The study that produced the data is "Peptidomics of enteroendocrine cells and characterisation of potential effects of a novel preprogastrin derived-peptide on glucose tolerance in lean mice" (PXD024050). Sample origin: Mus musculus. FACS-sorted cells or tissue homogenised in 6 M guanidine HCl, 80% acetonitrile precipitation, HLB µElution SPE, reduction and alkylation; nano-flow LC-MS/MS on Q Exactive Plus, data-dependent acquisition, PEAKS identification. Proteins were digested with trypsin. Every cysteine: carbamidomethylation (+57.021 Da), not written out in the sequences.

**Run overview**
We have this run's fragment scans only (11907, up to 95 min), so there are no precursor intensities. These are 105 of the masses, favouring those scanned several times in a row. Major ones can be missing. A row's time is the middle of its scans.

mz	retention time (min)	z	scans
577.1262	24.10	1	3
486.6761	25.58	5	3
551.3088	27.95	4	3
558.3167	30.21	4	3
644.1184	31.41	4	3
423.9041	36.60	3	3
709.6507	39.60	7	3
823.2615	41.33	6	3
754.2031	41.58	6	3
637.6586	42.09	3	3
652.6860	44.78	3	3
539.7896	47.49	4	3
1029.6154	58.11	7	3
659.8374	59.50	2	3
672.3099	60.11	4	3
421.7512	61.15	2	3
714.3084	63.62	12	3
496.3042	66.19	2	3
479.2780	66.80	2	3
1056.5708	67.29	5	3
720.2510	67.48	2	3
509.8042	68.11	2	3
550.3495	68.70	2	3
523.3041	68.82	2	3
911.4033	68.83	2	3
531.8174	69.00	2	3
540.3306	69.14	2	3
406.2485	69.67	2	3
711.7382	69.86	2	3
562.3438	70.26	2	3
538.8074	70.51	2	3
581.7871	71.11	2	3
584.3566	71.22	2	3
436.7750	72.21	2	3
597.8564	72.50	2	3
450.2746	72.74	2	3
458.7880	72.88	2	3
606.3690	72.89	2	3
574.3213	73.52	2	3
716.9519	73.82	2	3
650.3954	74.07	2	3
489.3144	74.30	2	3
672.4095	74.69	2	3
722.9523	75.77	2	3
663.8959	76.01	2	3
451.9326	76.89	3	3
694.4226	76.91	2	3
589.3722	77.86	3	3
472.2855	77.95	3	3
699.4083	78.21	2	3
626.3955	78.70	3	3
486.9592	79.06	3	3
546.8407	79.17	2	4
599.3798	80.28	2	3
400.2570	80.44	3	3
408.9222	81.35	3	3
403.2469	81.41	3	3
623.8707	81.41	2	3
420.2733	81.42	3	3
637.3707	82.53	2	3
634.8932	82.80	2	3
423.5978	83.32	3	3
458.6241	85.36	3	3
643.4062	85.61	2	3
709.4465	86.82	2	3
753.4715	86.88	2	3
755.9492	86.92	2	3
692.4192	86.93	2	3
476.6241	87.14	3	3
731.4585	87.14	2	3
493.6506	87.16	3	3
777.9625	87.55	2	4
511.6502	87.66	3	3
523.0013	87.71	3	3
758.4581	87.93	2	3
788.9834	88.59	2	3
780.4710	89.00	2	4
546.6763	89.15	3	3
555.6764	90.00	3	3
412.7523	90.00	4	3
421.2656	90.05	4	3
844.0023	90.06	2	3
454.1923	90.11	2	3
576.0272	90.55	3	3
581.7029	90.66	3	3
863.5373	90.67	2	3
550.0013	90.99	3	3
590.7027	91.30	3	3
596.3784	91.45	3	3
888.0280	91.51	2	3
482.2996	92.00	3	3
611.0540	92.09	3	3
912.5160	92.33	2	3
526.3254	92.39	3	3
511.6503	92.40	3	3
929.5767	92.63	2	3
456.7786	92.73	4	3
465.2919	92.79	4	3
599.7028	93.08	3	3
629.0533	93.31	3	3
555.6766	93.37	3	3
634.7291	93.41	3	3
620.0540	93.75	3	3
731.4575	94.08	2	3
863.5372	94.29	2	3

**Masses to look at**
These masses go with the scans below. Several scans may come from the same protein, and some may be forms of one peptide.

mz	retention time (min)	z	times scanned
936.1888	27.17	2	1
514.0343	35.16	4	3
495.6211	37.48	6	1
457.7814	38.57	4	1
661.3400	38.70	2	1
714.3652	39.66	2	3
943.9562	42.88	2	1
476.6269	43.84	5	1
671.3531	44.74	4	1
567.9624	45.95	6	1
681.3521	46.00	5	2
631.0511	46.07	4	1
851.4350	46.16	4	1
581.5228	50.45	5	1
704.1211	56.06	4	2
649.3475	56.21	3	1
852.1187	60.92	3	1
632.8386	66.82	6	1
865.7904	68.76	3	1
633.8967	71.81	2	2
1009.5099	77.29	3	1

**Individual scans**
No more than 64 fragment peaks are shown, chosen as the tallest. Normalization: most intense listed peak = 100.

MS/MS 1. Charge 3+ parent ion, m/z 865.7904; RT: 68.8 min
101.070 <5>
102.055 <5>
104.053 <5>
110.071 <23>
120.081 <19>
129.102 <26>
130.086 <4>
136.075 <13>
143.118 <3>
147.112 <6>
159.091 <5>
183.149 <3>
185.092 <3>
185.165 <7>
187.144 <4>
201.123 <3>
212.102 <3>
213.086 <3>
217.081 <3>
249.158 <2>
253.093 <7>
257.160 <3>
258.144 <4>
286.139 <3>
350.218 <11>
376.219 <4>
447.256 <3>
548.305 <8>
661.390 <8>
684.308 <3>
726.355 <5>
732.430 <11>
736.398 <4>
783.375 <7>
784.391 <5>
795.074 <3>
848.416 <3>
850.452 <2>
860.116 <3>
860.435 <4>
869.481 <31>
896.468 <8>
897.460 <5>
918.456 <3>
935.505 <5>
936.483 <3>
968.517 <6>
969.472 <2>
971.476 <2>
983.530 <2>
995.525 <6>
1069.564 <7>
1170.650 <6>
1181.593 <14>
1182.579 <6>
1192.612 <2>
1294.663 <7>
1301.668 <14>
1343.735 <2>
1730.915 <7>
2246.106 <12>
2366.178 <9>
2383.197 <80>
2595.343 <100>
Peptide: VIHDNFGIVEGLMTTVHAITATQK
Conf.: 99%
Could also be: none
Fragment assignments: 101.070: Imm-Q, 102.055: Imm-E, 104.053: Imm-M, 110.071: Imm-H, 120.081: Imm-F, 129.102: y1-H2O, 130.086: y1-NH3, 147.112: y1, 185.165: a2, 201.123: int. TV, 253.093: int. HD, 257.160: y2-H2O, 258.144: y2-NH3, 286.139: int. VEG, 350.218: b3, 376.219: y3, 447.256: y4, 548.305: y5, 661.390: y6, 726.355: b6, 732.430: y7, 736.398: y14^2, 783.375: b7, 795.074: y22^3, 850.452: y16^2, 860.116: prec-NH3^3, 869.481: y8, 896.468: b8, 935.505: y18^2, 995.525: b9, 1170.650: y11, 1181.593: b11, 1294.663: b12, 1301.668: y12, 2366.178: y22-NH3, 2383.197: y22, 2595.343: prec

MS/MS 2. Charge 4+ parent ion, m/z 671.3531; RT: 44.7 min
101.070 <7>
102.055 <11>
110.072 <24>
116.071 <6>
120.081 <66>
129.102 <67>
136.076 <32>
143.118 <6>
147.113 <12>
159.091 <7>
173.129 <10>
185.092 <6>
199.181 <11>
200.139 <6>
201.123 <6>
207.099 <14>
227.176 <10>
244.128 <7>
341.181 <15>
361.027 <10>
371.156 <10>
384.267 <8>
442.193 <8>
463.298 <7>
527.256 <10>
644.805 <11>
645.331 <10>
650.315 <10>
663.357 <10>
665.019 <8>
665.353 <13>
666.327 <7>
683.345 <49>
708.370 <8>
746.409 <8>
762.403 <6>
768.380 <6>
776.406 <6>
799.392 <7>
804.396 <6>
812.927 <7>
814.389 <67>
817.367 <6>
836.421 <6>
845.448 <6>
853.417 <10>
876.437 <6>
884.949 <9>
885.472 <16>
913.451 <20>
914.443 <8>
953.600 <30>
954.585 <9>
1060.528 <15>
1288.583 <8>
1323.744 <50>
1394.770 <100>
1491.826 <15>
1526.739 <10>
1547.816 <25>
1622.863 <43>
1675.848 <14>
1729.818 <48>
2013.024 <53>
Peptide: GGAKRVIISAPSADAPMFVMGVNHEK
Conf.: 90%
Could also be: none
Fragment assignments: 102.055: Imm-E, 110.072: Imm-H, 120.081: Imm-F, 129.102: y1-H2O, 147.113: y1, 173.129: int. IS-CO, 185.092: int. PS, 199.181: int. II-CO, 200.139: int. AK, 201.123: int. IS, 227.176: int. II, 371.156: int. PSAD, 442.193: int. PSADA, 527.256: y4, 644.805: y11^2, 666.327: y6-NH3, 683.345: y6, 746.409: b16^2, 814.389: y7, 885.472: b18^2, 913.451: y8, 953.600: b10, 1060.528: y9, 1323.744: b14, 1394.770: b15, 1491.826: b16, 1622.863: b17, 1729.818: y16

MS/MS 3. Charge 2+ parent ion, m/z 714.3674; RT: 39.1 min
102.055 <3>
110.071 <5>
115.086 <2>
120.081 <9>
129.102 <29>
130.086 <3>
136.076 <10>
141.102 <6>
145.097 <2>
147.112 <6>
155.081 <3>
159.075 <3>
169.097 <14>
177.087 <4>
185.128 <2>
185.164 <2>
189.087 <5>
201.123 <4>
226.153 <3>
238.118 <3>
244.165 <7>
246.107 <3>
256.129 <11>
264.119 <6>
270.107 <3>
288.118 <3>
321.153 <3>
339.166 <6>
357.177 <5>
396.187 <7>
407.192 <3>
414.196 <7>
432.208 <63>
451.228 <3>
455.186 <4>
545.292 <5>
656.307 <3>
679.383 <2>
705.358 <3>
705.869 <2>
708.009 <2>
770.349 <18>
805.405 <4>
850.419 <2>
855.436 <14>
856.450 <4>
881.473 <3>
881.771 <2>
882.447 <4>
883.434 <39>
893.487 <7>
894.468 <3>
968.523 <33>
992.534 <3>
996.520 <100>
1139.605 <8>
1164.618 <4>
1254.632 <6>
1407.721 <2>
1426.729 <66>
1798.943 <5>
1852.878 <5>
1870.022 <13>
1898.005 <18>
Peptide: DGRGAAQNIIPASTG
Conf.: 90%
Could also be: none
Fragment assignments: 141.102: int. PA-CO, 159.075: y2-H2O, 169.097: int. PA, 177.087: y2, 189.087: int. ST, 238.118: int. PAS-H2O, 246.107: y3-H2O, 256.129: int. PAS, 264.119: y3, 357.177: int. PAST, 414.196: y5-H2O, 432.208: y5, 545.292: y6, 656.307: b7, 705.358: prec-H2O^2, 770.349: b8, 855.436: a9, 883.434: b9, 968.523: a10, 996.520: b10, 1164.618: b12

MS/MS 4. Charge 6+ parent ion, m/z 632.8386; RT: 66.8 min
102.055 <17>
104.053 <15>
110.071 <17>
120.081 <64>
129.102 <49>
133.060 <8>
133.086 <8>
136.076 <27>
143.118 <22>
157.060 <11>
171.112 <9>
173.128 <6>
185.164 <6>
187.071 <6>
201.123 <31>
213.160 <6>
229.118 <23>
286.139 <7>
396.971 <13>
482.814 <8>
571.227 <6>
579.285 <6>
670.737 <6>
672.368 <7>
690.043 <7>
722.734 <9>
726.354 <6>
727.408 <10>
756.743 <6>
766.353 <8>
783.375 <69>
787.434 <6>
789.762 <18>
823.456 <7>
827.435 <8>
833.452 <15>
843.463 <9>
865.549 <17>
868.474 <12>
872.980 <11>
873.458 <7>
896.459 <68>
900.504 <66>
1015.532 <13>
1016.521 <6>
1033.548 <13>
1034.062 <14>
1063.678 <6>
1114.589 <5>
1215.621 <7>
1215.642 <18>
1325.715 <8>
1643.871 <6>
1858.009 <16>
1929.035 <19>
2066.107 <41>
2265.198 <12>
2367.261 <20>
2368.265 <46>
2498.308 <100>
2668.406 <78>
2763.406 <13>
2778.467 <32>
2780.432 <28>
Compared with scan 1, this peptide measures about 1196.64 Da heavier. The peaks in common include that scan's b6, b7 and b8. Moved by the same mass: that scan's y4 to 1643.871 (y15 here), y6 to 1858.009 (y17 here), y7 to 1929.035 (y18 here), y8 to 2066.107 (y19 here), y11 to 2367.261 (y22 here).
Peptide: VIHDNFGIVEGLMTTVHAITATQKTVDGPSGKLWR
Conf.: 99%
Could also be: none
Fragment assignments: 102.055: Imm-E, 104.053: Imm-M, 110.071: Imm-H, 120.081: Imm-F, 143.118: int. GI-CO, 171.112: int. GI, 173.128: int. TV-CO, 185.164: a2, 187.071: int. EG, 201.123: int. TV, 213.160: b2, 229.118: int. VE, 286.139: int. VEG, 579.285: b5, 672.368: y12^2, 726.354: b6, 727.408: y13-H2O^2, 766.353: b7-NH3, 783.375: b7, 789.762: y22^3, 833.452: y23^3, 872.980: y16^2, 896.459: b8, 900.504: y8, 1015.532: y9, 1033.548: y19^2, 1114.589: y10, 1215.642: y11, 1325.715: y12-H2O, 1643.871: y15, 1858.009: y17, 1929.035: y18, 2066.107: y19, 2367.261: y22, 2368.265: y22 isotope, 2498.308: y23, 2668.406: y25, 2780.432: y26-NH3

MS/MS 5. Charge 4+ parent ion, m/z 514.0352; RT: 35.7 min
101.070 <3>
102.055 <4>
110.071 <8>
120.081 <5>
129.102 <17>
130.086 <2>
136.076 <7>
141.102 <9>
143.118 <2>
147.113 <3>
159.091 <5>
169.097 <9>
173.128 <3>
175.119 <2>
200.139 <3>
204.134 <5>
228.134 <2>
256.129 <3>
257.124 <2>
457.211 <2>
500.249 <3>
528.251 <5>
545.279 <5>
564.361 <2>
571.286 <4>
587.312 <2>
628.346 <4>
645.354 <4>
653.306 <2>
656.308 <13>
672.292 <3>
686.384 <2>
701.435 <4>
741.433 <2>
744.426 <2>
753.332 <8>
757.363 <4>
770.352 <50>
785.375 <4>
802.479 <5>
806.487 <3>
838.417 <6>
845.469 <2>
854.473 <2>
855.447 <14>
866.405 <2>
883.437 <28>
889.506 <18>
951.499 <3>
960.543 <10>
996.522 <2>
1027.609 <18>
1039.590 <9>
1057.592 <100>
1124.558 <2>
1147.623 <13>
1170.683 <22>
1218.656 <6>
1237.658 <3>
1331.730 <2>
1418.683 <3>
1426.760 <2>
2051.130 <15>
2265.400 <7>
Against scan 3, the neutral mass is about 625.39 Da heavier. Recurring here: scan 3's b7, b8, b9 and b10. Moved by the same mass: that scan's y2 to 802.479 (y9 here), y3 to 889.506 (y10 here), y5 to 1057.592 (y12 here), y6 to 1170.683 (y13 here).
Peptide: DGRGAAQNIIPASTGAAKAVGK
Conf.: 99%
Could also be: none
Fragment assignments: 101.070: Imm-Q, 129.102: y1-H2O, 130.086: y1-NH3, 141.102: int. PA-CO, 147.113: y1, 169.097: int. PA, 200.139: int. AK, 204.134: y2, 228.134: int. NI, 256.129: int. PAS, 457.211: b5, 528.251: b6, 656.308: b7, 701.435: y8, 753.332: b8-NH3, 770.352: b8, 802.479: y9, 854.473: y19-NH3^2, 855.447: a9, 866.405: b9-NH3, 883.437: b9, 889.506: y10, 960.543: y11, 996.522: b10, 1039.590: y12-H2O, 1057.592: y12, 1170.683: y13

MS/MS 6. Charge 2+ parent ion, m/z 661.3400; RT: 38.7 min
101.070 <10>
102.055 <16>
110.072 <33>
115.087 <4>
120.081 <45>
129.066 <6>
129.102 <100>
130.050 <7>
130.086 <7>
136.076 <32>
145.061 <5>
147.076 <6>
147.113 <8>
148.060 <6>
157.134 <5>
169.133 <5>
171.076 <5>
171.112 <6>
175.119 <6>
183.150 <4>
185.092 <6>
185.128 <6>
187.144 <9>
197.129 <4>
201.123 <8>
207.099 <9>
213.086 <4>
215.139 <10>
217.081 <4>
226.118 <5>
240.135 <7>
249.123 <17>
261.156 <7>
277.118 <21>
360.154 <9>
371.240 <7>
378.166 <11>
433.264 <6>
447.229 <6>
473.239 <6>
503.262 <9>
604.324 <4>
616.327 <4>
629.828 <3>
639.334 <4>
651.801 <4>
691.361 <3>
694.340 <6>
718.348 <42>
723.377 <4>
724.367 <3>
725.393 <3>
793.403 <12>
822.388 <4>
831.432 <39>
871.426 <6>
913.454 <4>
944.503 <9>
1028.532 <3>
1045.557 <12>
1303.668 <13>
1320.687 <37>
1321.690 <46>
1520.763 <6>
Peptide: EFTISPNSGTIR
Conf.: 90%
Could also be: none
Fragment assignments: 102.055: a1, 120.081: Imm-F, 175.119: y1, 249.123: a2, 277.118: b2, 360.154: b3-H2O, 371.240: y3-H2O, 378.166: b3, 473.239: b4-H2O, 831.432: y8, 1028.532: y10-NH3, 1045.557: y10

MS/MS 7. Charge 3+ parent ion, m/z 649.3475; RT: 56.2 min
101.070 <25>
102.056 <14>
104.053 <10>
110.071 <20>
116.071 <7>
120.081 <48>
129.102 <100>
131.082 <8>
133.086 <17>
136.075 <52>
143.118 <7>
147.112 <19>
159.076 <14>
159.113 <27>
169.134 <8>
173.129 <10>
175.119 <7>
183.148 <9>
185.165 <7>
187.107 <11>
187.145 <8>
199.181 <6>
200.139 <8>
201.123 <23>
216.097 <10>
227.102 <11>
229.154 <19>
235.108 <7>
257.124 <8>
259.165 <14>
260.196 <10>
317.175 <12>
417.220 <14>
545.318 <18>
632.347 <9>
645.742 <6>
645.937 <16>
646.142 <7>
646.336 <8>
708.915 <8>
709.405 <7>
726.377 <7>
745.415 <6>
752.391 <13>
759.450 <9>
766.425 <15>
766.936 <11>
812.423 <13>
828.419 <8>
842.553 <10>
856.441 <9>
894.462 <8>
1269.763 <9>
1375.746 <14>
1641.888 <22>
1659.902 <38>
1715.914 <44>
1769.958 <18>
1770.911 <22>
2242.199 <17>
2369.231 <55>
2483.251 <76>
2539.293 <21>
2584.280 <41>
Peptide: ASQQDFENALNQVKLLK
Conf.: 99%
Could also be: none
Fragment assignments: 101.070: Imm-Q, 102.056: Imm-E, 120.081: Imm-F, 129.102: y1-H2O, 131.082: a2, 147.112: y1, 159.076: b2, 187.145: y3^2, 260.196: y2, 708.915: y12^2, 766.425: y13^2, 842.553: y7, 1269.763: y11, 1641.888: y14-H2O, 1659.902: y14, 1769.958: y15-H2O, 1770.911: y15-NH3

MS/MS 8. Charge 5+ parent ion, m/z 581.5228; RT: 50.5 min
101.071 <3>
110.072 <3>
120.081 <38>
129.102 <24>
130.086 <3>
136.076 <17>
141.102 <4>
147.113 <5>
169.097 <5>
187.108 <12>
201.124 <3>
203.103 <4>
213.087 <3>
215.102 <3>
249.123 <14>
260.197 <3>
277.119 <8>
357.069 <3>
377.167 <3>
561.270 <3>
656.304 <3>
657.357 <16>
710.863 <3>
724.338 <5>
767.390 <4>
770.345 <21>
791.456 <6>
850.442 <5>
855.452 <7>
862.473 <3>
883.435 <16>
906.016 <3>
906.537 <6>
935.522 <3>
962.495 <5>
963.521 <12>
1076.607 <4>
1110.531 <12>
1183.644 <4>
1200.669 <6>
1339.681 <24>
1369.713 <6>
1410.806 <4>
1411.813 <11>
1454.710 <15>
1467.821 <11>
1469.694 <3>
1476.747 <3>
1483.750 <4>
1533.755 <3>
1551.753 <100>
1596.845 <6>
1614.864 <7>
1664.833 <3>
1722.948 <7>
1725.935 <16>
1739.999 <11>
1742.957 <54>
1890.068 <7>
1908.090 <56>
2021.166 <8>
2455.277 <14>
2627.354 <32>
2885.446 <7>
Compared with scan 5, the neutral mass is about 850.47 Da heavier. Shared peaks include scan 5's b7, b8, b9 and y1. Moved by the same mass: that scan's y10 to 1739.999 (y18 here), y12 to 1908.090 (y20 here), y13 to 2021.166 (y21 here).
Peptide: DGRGAAQNIIPASTGAAKAVGKVIPELNGK
Conf.: 90%
Could also be: none
Fragment assignments: 101.071: Imm-Q, 129.102: y1-H2O, 130.086: y1-NH3, 147.113: y1, 187.108: y2-NH3, 377.167: b8-NH3^2, 656.304: b7, 657.357: y6, 767.390: b17-H2O^2, 770.345: b8, 883.435: b9, 906.016: y19^2, 1533.755: b17-H2O, 1722.948: y18-NH3, 1739.999: y18, 1890.068: y20-H2O, 1908.090: y20, 2021.166: y21
Likely interfering peptide: KGNFNYIEFTRILK, charge 3, m/z 581.66; its peaks: 260.197: y2, 724.338: b6, 906.537: y7, 1596.845: b13, 1614.864: y13

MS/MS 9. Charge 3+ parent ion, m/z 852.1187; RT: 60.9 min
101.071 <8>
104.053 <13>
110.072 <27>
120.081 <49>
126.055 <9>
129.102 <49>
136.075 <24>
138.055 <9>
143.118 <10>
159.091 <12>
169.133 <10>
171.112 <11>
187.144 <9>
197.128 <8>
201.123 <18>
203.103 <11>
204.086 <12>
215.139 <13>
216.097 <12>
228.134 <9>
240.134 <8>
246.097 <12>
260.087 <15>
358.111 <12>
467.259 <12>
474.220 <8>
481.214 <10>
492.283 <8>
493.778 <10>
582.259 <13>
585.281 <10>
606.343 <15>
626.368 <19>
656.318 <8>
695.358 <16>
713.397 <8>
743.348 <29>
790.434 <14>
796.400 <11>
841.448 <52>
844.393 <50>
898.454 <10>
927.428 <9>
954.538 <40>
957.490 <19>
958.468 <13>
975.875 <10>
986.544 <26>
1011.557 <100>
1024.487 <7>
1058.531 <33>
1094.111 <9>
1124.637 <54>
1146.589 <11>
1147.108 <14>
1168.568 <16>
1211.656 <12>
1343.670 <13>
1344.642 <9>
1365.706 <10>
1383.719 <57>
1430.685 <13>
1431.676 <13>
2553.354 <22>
Peptide: NLREISQLGISGDITLTSANHAMI
Conf.: 99%
Could also be: none
Fragment assignments: 101.071: Imm-Q, 104.053: Imm-M, 110.072: Imm-H, 143.118: int. LG-CO, 171.112: int. LG, 187.144: int. IT-CO, 197.128: int. IT-H2O, 201.123: int. IS, 215.139: int. IT, 216.097: int. SQ, 228.134: b2, 260.087: int. SGD, 585.281: y5, 606.343: b11^2, 626.368: b5, 656.318: y6, 713.397: b6, 743.348: y7, 790.434: b15-H2O^2, 841.448: b7, 844.393: y8, 954.538: b8, 957.490: y9, 1011.557: b9, 1058.531: y10, 1124.637: b10, 1146.589: b22^2, 1211.656: b11, 1343.670: y13, 1365.706: b13-H2O, 1383.719: b13, 1430.685: y14, 1431.676: y14 isotope

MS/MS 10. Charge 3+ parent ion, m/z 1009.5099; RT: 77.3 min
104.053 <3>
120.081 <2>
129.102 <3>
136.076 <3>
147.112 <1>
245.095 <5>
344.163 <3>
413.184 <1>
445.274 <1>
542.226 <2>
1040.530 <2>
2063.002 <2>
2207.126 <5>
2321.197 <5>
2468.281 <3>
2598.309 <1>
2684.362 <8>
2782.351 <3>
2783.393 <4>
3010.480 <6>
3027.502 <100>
Peptide: no peptide assigned

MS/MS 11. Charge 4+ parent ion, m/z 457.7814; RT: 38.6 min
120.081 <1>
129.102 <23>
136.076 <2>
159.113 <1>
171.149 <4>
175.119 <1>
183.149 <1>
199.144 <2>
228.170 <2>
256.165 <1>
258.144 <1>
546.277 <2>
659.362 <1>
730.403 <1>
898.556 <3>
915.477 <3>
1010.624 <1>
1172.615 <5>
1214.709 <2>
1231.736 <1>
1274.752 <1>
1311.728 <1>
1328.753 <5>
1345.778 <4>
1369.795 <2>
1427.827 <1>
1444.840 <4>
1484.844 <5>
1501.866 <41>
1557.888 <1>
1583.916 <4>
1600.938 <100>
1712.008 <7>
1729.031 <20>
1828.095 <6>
Peptide: VKVGVNGFGRIGRLVTR
Conf.: 90%
Could also be: none
Fragment assignments: 120.081: Imm-F, 175.119: y1, 228.170: b2, 256.165: int. VGV, 1010.624: y9-NH3, 1214.709: y11-NH3, 1231.736: y11, 1328.753: y12-NH3, 1345.778: y12, 1427.827: y13-NH3, 1444.840: y13, 1484.844: y14-NH3, 1501.866: y14, 1583.916: y15-NH3, 1600.938: y15, 1712.008: y16-NH3, 1729.031: y16, 1828.095: prec

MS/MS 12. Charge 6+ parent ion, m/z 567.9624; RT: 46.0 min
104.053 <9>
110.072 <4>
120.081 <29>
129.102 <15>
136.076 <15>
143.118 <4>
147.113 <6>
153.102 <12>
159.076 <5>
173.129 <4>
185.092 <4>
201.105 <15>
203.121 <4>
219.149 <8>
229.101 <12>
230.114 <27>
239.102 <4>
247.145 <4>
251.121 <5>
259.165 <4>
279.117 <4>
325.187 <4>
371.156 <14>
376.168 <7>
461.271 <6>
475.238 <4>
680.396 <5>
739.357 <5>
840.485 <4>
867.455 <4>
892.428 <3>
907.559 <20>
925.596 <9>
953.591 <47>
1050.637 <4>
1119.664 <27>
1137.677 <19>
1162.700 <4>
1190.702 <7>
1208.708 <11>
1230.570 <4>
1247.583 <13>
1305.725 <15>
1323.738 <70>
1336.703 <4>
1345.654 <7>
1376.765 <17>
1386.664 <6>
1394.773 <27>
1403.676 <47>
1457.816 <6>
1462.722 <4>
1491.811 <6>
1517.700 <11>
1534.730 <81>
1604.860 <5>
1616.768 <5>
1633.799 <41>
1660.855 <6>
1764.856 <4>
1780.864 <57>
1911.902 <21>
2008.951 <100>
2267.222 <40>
Against scan 2, the neutral mass is about 720.35 Da heavier. The peaks in common include scan 2's b10, b14, b15, b16 and y1. Shifted by that mass: that scan's y4 to 1247.583 (y10 here), y6 to 1403.676 (y12 here), y7 to 1534.730 (y13 here), y8 to 1633.799 (y14 here), y9 to 1780.864 (y15 here).
Peptide: GGAKRVIISAPSADAPMFVMGVNHEKYDNSLK
Conf.: 99%
Could also be: none
Fragment assignments: 104.053: Imm-M, 110.072: Imm-H, 120.081: Imm-F, 129.102: y1-H2O, 136.076: Imm-Y, 147.113: y1, 159.076: int. SA, 185.092: int. PS, 201.105: int. PM-CO, 219.149: int. FV-CO, 229.101: int. PM, 247.145: int. FV, 251.121: int. MF-CO, 279.117: int. MF, 371.156: int. PSAD, 376.168: int. PMF, 461.271: y4, 475.238: int. PMFV, 739.357: y6, 867.455: y7, 925.596: a10, 953.591: b10, 1050.637: b11, 1119.664: b12-H2O, 1137.677: b12, 1190.702: b13-H2O, 1208.708: b13, 1230.570: y10-NH3, 1247.583: y10, 1305.725: b14-H2O, 1323.738: b14, 1376.765: b15-H2O, 1386.664: y12-NH3, 1394.773: b15, 1403.676: y12, 1462.722: b28-H2O^2, 1491.811: b16, 1517.700: y13-NH3, 1534.730: y13, 1604.860: b17-H2O, 1616.768: y14-NH3, 1633.799: y14, 1780.864: y15, 1911.902: y16, 2008.951: y17

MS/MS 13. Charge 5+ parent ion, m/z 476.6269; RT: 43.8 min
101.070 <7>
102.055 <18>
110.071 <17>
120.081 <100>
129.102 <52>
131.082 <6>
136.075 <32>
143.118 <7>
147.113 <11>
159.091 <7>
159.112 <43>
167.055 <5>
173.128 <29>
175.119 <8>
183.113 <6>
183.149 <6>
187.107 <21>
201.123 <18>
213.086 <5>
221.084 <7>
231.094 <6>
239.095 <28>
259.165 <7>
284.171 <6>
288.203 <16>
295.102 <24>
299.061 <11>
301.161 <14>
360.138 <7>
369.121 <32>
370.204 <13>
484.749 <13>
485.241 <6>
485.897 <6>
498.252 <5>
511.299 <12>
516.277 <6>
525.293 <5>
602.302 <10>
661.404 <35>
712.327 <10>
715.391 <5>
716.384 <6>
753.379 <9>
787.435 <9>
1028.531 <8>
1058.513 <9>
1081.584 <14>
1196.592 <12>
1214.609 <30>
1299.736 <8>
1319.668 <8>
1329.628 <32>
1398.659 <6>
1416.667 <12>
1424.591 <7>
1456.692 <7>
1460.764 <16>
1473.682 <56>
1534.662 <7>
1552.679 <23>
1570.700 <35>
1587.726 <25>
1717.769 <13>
Peptide: SVVTEEFNGSDWERAMKEHK
Conf.: 90%
Could also be: none
Fragment assignments: 102.055: Imm-E, 110.071: Imm-H, 120.081: Imm-F, 129.102: y1-H2O, 147.113: y1, 159.091: Imm-W, 159.112: a2, 173.128: int. VT-CO, 183.113: int. VT-H2O, 187.107: b2, 201.123: int. VT, 284.171: y2, 360.138: int. TEE, 498.252: b5-H2O, 1028.531: y8, 1196.592: y9-H2O, 1214.609: y9, 1329.628: y10, 1398.659: y11-H2O, 1416.667: y11, 1473.682: y12, 1570.700: y13-NH3, 1587.726: y13, 1717.769: y14-NH3

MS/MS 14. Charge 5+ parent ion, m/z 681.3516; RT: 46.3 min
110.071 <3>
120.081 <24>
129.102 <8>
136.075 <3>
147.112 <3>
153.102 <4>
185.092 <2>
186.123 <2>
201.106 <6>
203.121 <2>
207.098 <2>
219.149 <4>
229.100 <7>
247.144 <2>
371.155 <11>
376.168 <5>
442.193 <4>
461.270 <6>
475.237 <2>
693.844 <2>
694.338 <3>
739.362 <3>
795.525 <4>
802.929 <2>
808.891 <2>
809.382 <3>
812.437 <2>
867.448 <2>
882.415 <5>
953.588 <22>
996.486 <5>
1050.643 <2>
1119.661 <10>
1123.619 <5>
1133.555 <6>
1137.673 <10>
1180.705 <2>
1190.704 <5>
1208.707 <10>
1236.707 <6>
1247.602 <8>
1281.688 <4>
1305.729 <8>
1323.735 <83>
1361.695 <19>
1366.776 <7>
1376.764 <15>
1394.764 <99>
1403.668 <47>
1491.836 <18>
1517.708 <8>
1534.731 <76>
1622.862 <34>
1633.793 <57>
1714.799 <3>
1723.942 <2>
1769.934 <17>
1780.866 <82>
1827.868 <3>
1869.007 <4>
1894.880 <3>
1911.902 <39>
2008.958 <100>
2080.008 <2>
Same neutral mass as scan 12, in a different charge state and at about the same time. Shared peaks include scan 12's y6, y7, y10, y13, y14, y15, y16 and y17.
Peptide: GGAKRVIISAPSADAPMFVMGVNHEKYDNSLK
Conf.: 99%
Could also be: none
Fragment assignments: 110.071: Imm-H, 120.081: Imm-F, 129.102: y1-H2O, 136.075: Imm-Y, 147.112: y1, 185.092: int. PS, 201.106: int. PM-CO, 219.149: int. FV-CO, 229.100: int. PM, 247.144: int. FV, 371.155: int. PSAD, 376.168: int. PMF, 442.193: int. PSADA, 461.270: y4, 475.237: int. PMFV, 739.362: y6, 795.525: b8, 802.929: b17-H2O^2, 808.891: y14-NH3^2, 867.448: y7, 882.415: y15-NH3^2, 953.588: b10, 1050.643: b11, 1119.661: b12-H2O, 1133.555: y9, 1137.673: b12, 1190.704: b13-H2O, 1208.707: b13, 1247.602: y10, 1305.729: b14-H2O, 1323.735: b14, 1366.776: a15, 1376.764: b15-H2O, 1394.764: b15, 1491.836: b16, 1517.708: y13-NH3, 1534.731: y13, 1622.862: b17, 1633.793: y14, 1769.934: b18, 1780.866: y15, 1869.007: b19, 1894.880: y16-NH3, 1911.902: y16, 2008.958: y17, 2080.008: y18

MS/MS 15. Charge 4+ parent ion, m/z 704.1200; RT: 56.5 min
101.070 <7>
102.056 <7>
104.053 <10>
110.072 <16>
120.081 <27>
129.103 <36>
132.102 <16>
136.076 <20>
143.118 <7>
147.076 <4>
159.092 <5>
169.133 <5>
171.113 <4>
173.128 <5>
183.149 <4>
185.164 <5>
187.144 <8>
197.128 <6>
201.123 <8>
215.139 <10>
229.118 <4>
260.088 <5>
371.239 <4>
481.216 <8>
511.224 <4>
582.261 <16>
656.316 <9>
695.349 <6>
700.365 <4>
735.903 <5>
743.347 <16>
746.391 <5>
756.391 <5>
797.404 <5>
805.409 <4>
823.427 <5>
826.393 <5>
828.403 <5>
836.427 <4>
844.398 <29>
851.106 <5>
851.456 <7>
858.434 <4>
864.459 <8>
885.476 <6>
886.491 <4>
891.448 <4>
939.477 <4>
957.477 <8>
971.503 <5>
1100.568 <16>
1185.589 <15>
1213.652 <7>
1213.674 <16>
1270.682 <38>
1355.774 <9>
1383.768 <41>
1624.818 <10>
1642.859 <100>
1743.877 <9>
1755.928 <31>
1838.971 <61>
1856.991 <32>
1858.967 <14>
Against scan 9, the neutral mass is about 259.12 Da heavier. Shared peaks include that scan's y6, y7, y8 and y9. Moved by the same mass: that scan's b5 to 885.476 (b7 here), b7 to 1100.568 (b9 here), b8 to 1213.674 (b10 here), b9 to 1270.682 (b11 here), b10 to 1383.768 (b12 here).
Peptide: MKNLREISQLGISGDITLTSANHAMI
Conf.: 98%
Could also be: none
Fragment assignments: 101.070: Imm-Q, 102.056: Imm-E, 104.053: Imm-M, 110.072: Imm-H, 132.102: y1, 143.118: int. LG-CO, 171.113: int. LG, 173.128: int. IS-CO, 187.144: int. IT-CO, 197.128: int. IT-H2O, 201.123: int. IS, 215.139: int. IT, 229.118: int. DI, 260.088: int. SGD, 656.316: y6, 735.903: b13^2, 743.347: y7, 826.393: y8-H2O, 844.398: y8, 851.106: b24^3, 885.476: b7, 939.477: y9-H2O, 957.477: y9, 1100.568: b9, 1213.674: b10, 1270.682: b11, 1355.774: a12, 1383.768: b12, 1624.818: b15-H2O, 1642.859: b15, 1755.928: b16, 1838.971: b17-H2O, 1856.991: b17

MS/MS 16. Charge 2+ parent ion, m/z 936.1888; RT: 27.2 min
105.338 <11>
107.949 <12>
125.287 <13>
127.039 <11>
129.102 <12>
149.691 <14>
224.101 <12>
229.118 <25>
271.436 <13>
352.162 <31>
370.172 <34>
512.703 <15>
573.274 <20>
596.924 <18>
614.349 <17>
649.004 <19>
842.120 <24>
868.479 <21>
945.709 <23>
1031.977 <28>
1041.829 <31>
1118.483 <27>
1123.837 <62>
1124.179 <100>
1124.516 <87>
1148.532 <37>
Peptide: none found

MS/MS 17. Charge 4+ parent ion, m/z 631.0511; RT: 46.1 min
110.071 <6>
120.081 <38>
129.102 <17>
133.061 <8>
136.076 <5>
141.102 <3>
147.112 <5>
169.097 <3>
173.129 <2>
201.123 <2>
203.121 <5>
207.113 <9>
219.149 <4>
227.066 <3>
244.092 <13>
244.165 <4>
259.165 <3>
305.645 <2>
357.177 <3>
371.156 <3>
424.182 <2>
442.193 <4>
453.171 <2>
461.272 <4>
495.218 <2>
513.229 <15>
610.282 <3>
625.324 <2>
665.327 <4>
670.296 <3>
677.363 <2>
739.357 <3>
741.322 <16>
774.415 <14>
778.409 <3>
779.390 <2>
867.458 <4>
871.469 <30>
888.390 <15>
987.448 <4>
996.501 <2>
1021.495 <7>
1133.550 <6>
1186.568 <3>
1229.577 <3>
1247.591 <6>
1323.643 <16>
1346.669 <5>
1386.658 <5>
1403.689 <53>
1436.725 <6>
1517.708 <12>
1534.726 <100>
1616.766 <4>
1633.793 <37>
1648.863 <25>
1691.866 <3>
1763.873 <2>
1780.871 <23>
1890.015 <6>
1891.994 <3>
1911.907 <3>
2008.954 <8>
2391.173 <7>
Against scan 14, the neutral mass is about 881.55 Da lighter. The peaks in common include that scan's y7, y9, y10, y13, y14, y15, y16 and y17. Moved by the same mass: scan 14's b11 to 169.097 (b2 here), b14 to 442.193 (b5 here), b15 to 513.229 (b6 here), b16 to 610.282 (b7 here), b17 to 741.322 (b8 here).
Peptide: APSADAPMFVMGVNHEKYDNSLK
Conf.: 98%
Could also be: none
Fragment assignments: 110.071: Imm-H, 120.081: Imm-F, 129.102: y1-H2O, 136.076: Imm-Y, 141.102: a2, 147.112: y1, 169.097: b2, 173.129: int. SL-CO, 201.123: int. SL, 371.156: int. PSAD, 424.182: b5-H2O, 442.193: b5, 461.272: y4, 495.218: b6-H2O, 513.229: b6, 610.282: b7, 665.327: y11-NH3^2, 739.357: y6, 741.322: b8, 867.458: y7, 888.390: b9, 987.448: b10, 996.501: y8, 1133.550: y9, 1229.577: y10-H2O, 1247.591: y10, 1346.669: y11, 1386.658: y12-NH3, 1403.689: y12, 1517.708: y13-NH3, 1534.726: y13, 1616.766: y14-NH3, 1633.793: y14, 1780.871: y15, 1911.907: y16, 2008.954: y17

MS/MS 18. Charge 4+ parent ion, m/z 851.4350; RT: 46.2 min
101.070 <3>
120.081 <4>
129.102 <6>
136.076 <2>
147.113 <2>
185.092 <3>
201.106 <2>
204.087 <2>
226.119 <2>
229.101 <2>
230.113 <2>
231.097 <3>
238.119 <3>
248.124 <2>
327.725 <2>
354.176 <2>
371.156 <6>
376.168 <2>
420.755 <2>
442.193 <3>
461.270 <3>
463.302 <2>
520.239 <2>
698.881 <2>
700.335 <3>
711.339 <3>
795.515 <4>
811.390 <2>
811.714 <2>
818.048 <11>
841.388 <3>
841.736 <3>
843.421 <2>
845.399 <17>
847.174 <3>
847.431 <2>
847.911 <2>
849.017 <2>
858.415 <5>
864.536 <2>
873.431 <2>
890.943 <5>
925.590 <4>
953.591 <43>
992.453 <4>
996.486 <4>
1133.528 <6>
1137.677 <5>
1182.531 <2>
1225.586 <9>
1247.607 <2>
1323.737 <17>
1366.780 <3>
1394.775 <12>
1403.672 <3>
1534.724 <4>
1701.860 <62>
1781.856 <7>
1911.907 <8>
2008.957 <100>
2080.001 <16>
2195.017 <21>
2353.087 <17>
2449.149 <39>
The same neutral mass as scan 14, at another charge and at about the same time. Shared peaks include that scan's b15, y1, y4, y10, y13, y16, y17 and y18.
Peptide: GGAKRVIISAPSADAPMFVMGVNHEKYDNSLK
Conf.: 90%
Could also be: none
Fragment assignments: 120.081: Imm-F, 129.102: y1-H2O, 136.076: Imm-Y, 147.113: y1, 185.092: int. PS, 201.106: int. PM-CO, 229.101: int. PM, 371.156: int. PSAD, 376.168: int. PMF, 442.193: int. PSADA, 461.270: y4, 795.515: b8, 847.174: prec-NH3^4, 847.431: prec-NH3^4 isotope, 864.536: b9-H2O, 890.943: y15^2, 925.590: a10, 953.591: b10, 996.486: y8, 1133.528: y20^2, 1137.677: b12, 1225.586: y22^2, 1247.607: y10, 1323.737: b14, 1366.780: a15, 1394.775: b15, 1403.672: y12, 1534.724: y13, 1701.860: prec^2, 1911.907: y16, 2008.957: y17, 2080.001: y18, 2195.017: y19, 2353.087: y21

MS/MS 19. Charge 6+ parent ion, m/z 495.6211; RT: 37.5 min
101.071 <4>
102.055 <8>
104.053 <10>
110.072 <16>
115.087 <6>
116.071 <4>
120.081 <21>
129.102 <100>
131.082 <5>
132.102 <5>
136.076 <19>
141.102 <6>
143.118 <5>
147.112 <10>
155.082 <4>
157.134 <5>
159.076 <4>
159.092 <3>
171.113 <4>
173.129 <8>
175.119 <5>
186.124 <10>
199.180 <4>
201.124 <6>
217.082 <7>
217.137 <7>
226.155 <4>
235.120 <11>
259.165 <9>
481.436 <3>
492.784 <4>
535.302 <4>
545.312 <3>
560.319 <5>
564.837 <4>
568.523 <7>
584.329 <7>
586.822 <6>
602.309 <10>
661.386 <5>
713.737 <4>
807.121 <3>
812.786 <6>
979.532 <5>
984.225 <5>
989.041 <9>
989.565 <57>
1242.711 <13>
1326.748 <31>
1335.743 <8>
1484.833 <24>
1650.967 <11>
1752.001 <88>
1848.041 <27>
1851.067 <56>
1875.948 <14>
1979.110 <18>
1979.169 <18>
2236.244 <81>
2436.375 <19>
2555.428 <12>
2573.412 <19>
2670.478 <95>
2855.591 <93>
Peptide: IGKPHTVPCKVTGRCGSVLVRLIPAPR
Conf.: 90%
Could also be: none
Fragment assignments: 110.072: Imm-H, 131.082: int. TG-CO, 141.102: b3-H2O^2, 143.118: a2, 159.076: int. TG, 171.113: b2, 173.129: int. TV-CO, 175.119: y1, 186.124: int. GK, 201.124: int. TV, 226.155: int. KP, 235.120: int. PH, 492.784: prec-NH3^6, 713.737: y19^3, 812.786: y22^3, 1326.748: y24-H2O^2, 1335.743: y24^2, 1484.833: prec^2, 1650.967: y15, 1752.001: y16, 1851.067: y17, 1979.169: y18, 2236.244: y20, 2436.375: y22, 2555.428: y23-H2O, 2573.412: y23, 2670.478: y24, 2855.591: y26

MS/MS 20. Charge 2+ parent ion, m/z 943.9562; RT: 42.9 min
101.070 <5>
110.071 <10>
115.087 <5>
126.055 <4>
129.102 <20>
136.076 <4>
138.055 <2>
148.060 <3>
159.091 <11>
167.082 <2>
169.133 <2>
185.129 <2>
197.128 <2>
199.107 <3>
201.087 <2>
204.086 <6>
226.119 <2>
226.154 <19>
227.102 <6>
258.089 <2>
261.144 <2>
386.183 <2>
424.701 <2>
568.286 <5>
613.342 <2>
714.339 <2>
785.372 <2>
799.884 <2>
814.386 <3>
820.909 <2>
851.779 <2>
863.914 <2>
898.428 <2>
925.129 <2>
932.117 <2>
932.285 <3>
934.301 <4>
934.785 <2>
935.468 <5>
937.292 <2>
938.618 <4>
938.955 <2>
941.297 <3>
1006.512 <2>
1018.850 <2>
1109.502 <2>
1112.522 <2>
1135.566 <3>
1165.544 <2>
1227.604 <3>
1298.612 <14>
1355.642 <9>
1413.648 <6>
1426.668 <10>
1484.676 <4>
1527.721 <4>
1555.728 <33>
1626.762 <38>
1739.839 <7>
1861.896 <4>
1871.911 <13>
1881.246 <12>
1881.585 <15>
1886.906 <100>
Peptide: AAWGKVGGHAAEYGAEALE
Conf.: 99%
Could also be: none
Fragment assignments: 110.071: Imm-H, 115.087: a2, 136.076: Imm-Y, 148.060: y1, 159.091: Imm-W, 261.144: y2, 386.183: b4, 568.286: b12^2, 613.342: b6, 863.914: y17-H2O^2, 935.468: b10, 1006.512: b11, 1135.566: b12, 1298.612: b13, 1355.642: b14, 1426.668: b15, 1484.676: y15-NH3, 1527.721: a16, 1555.728: b16, 1626.762: b17, 1739.839: b18, 1886.906: prec

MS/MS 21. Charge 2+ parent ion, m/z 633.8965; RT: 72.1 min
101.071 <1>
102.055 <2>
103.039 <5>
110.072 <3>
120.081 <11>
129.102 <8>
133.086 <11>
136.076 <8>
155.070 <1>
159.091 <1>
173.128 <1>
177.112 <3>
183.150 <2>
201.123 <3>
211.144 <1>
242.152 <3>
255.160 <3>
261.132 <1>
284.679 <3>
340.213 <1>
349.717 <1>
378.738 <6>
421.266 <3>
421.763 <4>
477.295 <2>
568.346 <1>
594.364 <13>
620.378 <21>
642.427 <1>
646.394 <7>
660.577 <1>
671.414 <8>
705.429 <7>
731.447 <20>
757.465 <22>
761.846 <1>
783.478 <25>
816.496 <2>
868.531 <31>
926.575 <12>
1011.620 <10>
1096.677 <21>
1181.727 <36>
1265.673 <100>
Peptide: no reliable match

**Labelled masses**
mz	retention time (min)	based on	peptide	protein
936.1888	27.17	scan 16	unknown	-
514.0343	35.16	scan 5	DGRGAAQNIIPASTGAAKAVGK	Gapdh
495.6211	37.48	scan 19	IGKPHTVPCKVTGRCGSVLVRLIPAPR	Rps2
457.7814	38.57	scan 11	VKVGVNGFGRIGRLVTR	Gapdh
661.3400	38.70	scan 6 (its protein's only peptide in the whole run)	EFTISPNSGTIR	Hydin (rests on one peptide)
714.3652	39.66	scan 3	DGRGAAQNIIPASTG	Gapdh
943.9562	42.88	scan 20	AAWGKVGGHAAEYGAEALE	HBA of Bos taurus (or a close relative), a contaminant
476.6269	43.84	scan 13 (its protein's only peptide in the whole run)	SVVTEEFNGSDWERAMKEHK	Cenpv (rests on one peptide)
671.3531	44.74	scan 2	GGAKRVIISAPSADAPMFVMGVNHEK	Gapdh
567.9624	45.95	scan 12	GGAKRVIISAPSADAPMFVMGVNHEKYDNSLK	Gapdh
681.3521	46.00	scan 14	GGAKRVIISAPSADAPMFVMGVNHEKYDNSLK	Gapdh
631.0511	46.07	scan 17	APSADAPMFVMGVNHEKYDNSLK	Gapdh
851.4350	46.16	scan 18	GGAKRVIISAPSADAPMFVMGVNHEKYDNSLK	Gapdh
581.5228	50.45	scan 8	DGRGAAQNIIPASTGAAKAVGKVIPELNGK	Gapdh
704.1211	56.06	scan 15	MKNLREISQLGISGDITLTSANHAMI	Lgals3
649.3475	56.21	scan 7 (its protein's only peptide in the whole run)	ASQQDFENALNQVKLLK	Eci2 (rests on one peptide)
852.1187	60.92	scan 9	NLREISQLGISGDITLTSANHAMI	Lgals3
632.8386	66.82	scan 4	VIHDNFGIVEGLMTTVHAITATQKTVDGPSGKLWR	Gapdh
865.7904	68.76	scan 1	VIHDNFGIVEGLMTTVHAITATQK	Gapdh
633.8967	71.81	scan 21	unknown	-
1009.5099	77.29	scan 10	unknown	-

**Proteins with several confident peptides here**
- Scans 1, 2, 3, 4, 5, 8, 11, 12, 14, 17 and 18: 9 peptides of Glyceraldehyde-3-phosphate dehydrogenase (Gapdh, P16858). These scans cover residues 2-18, 112-143 and 161-225 of its 333 residues.
- Scans 9 and 15: 2 peptides of Galectin-3 (Lgals3, P16110). These scans cover residues 239-264 of its 264 residues.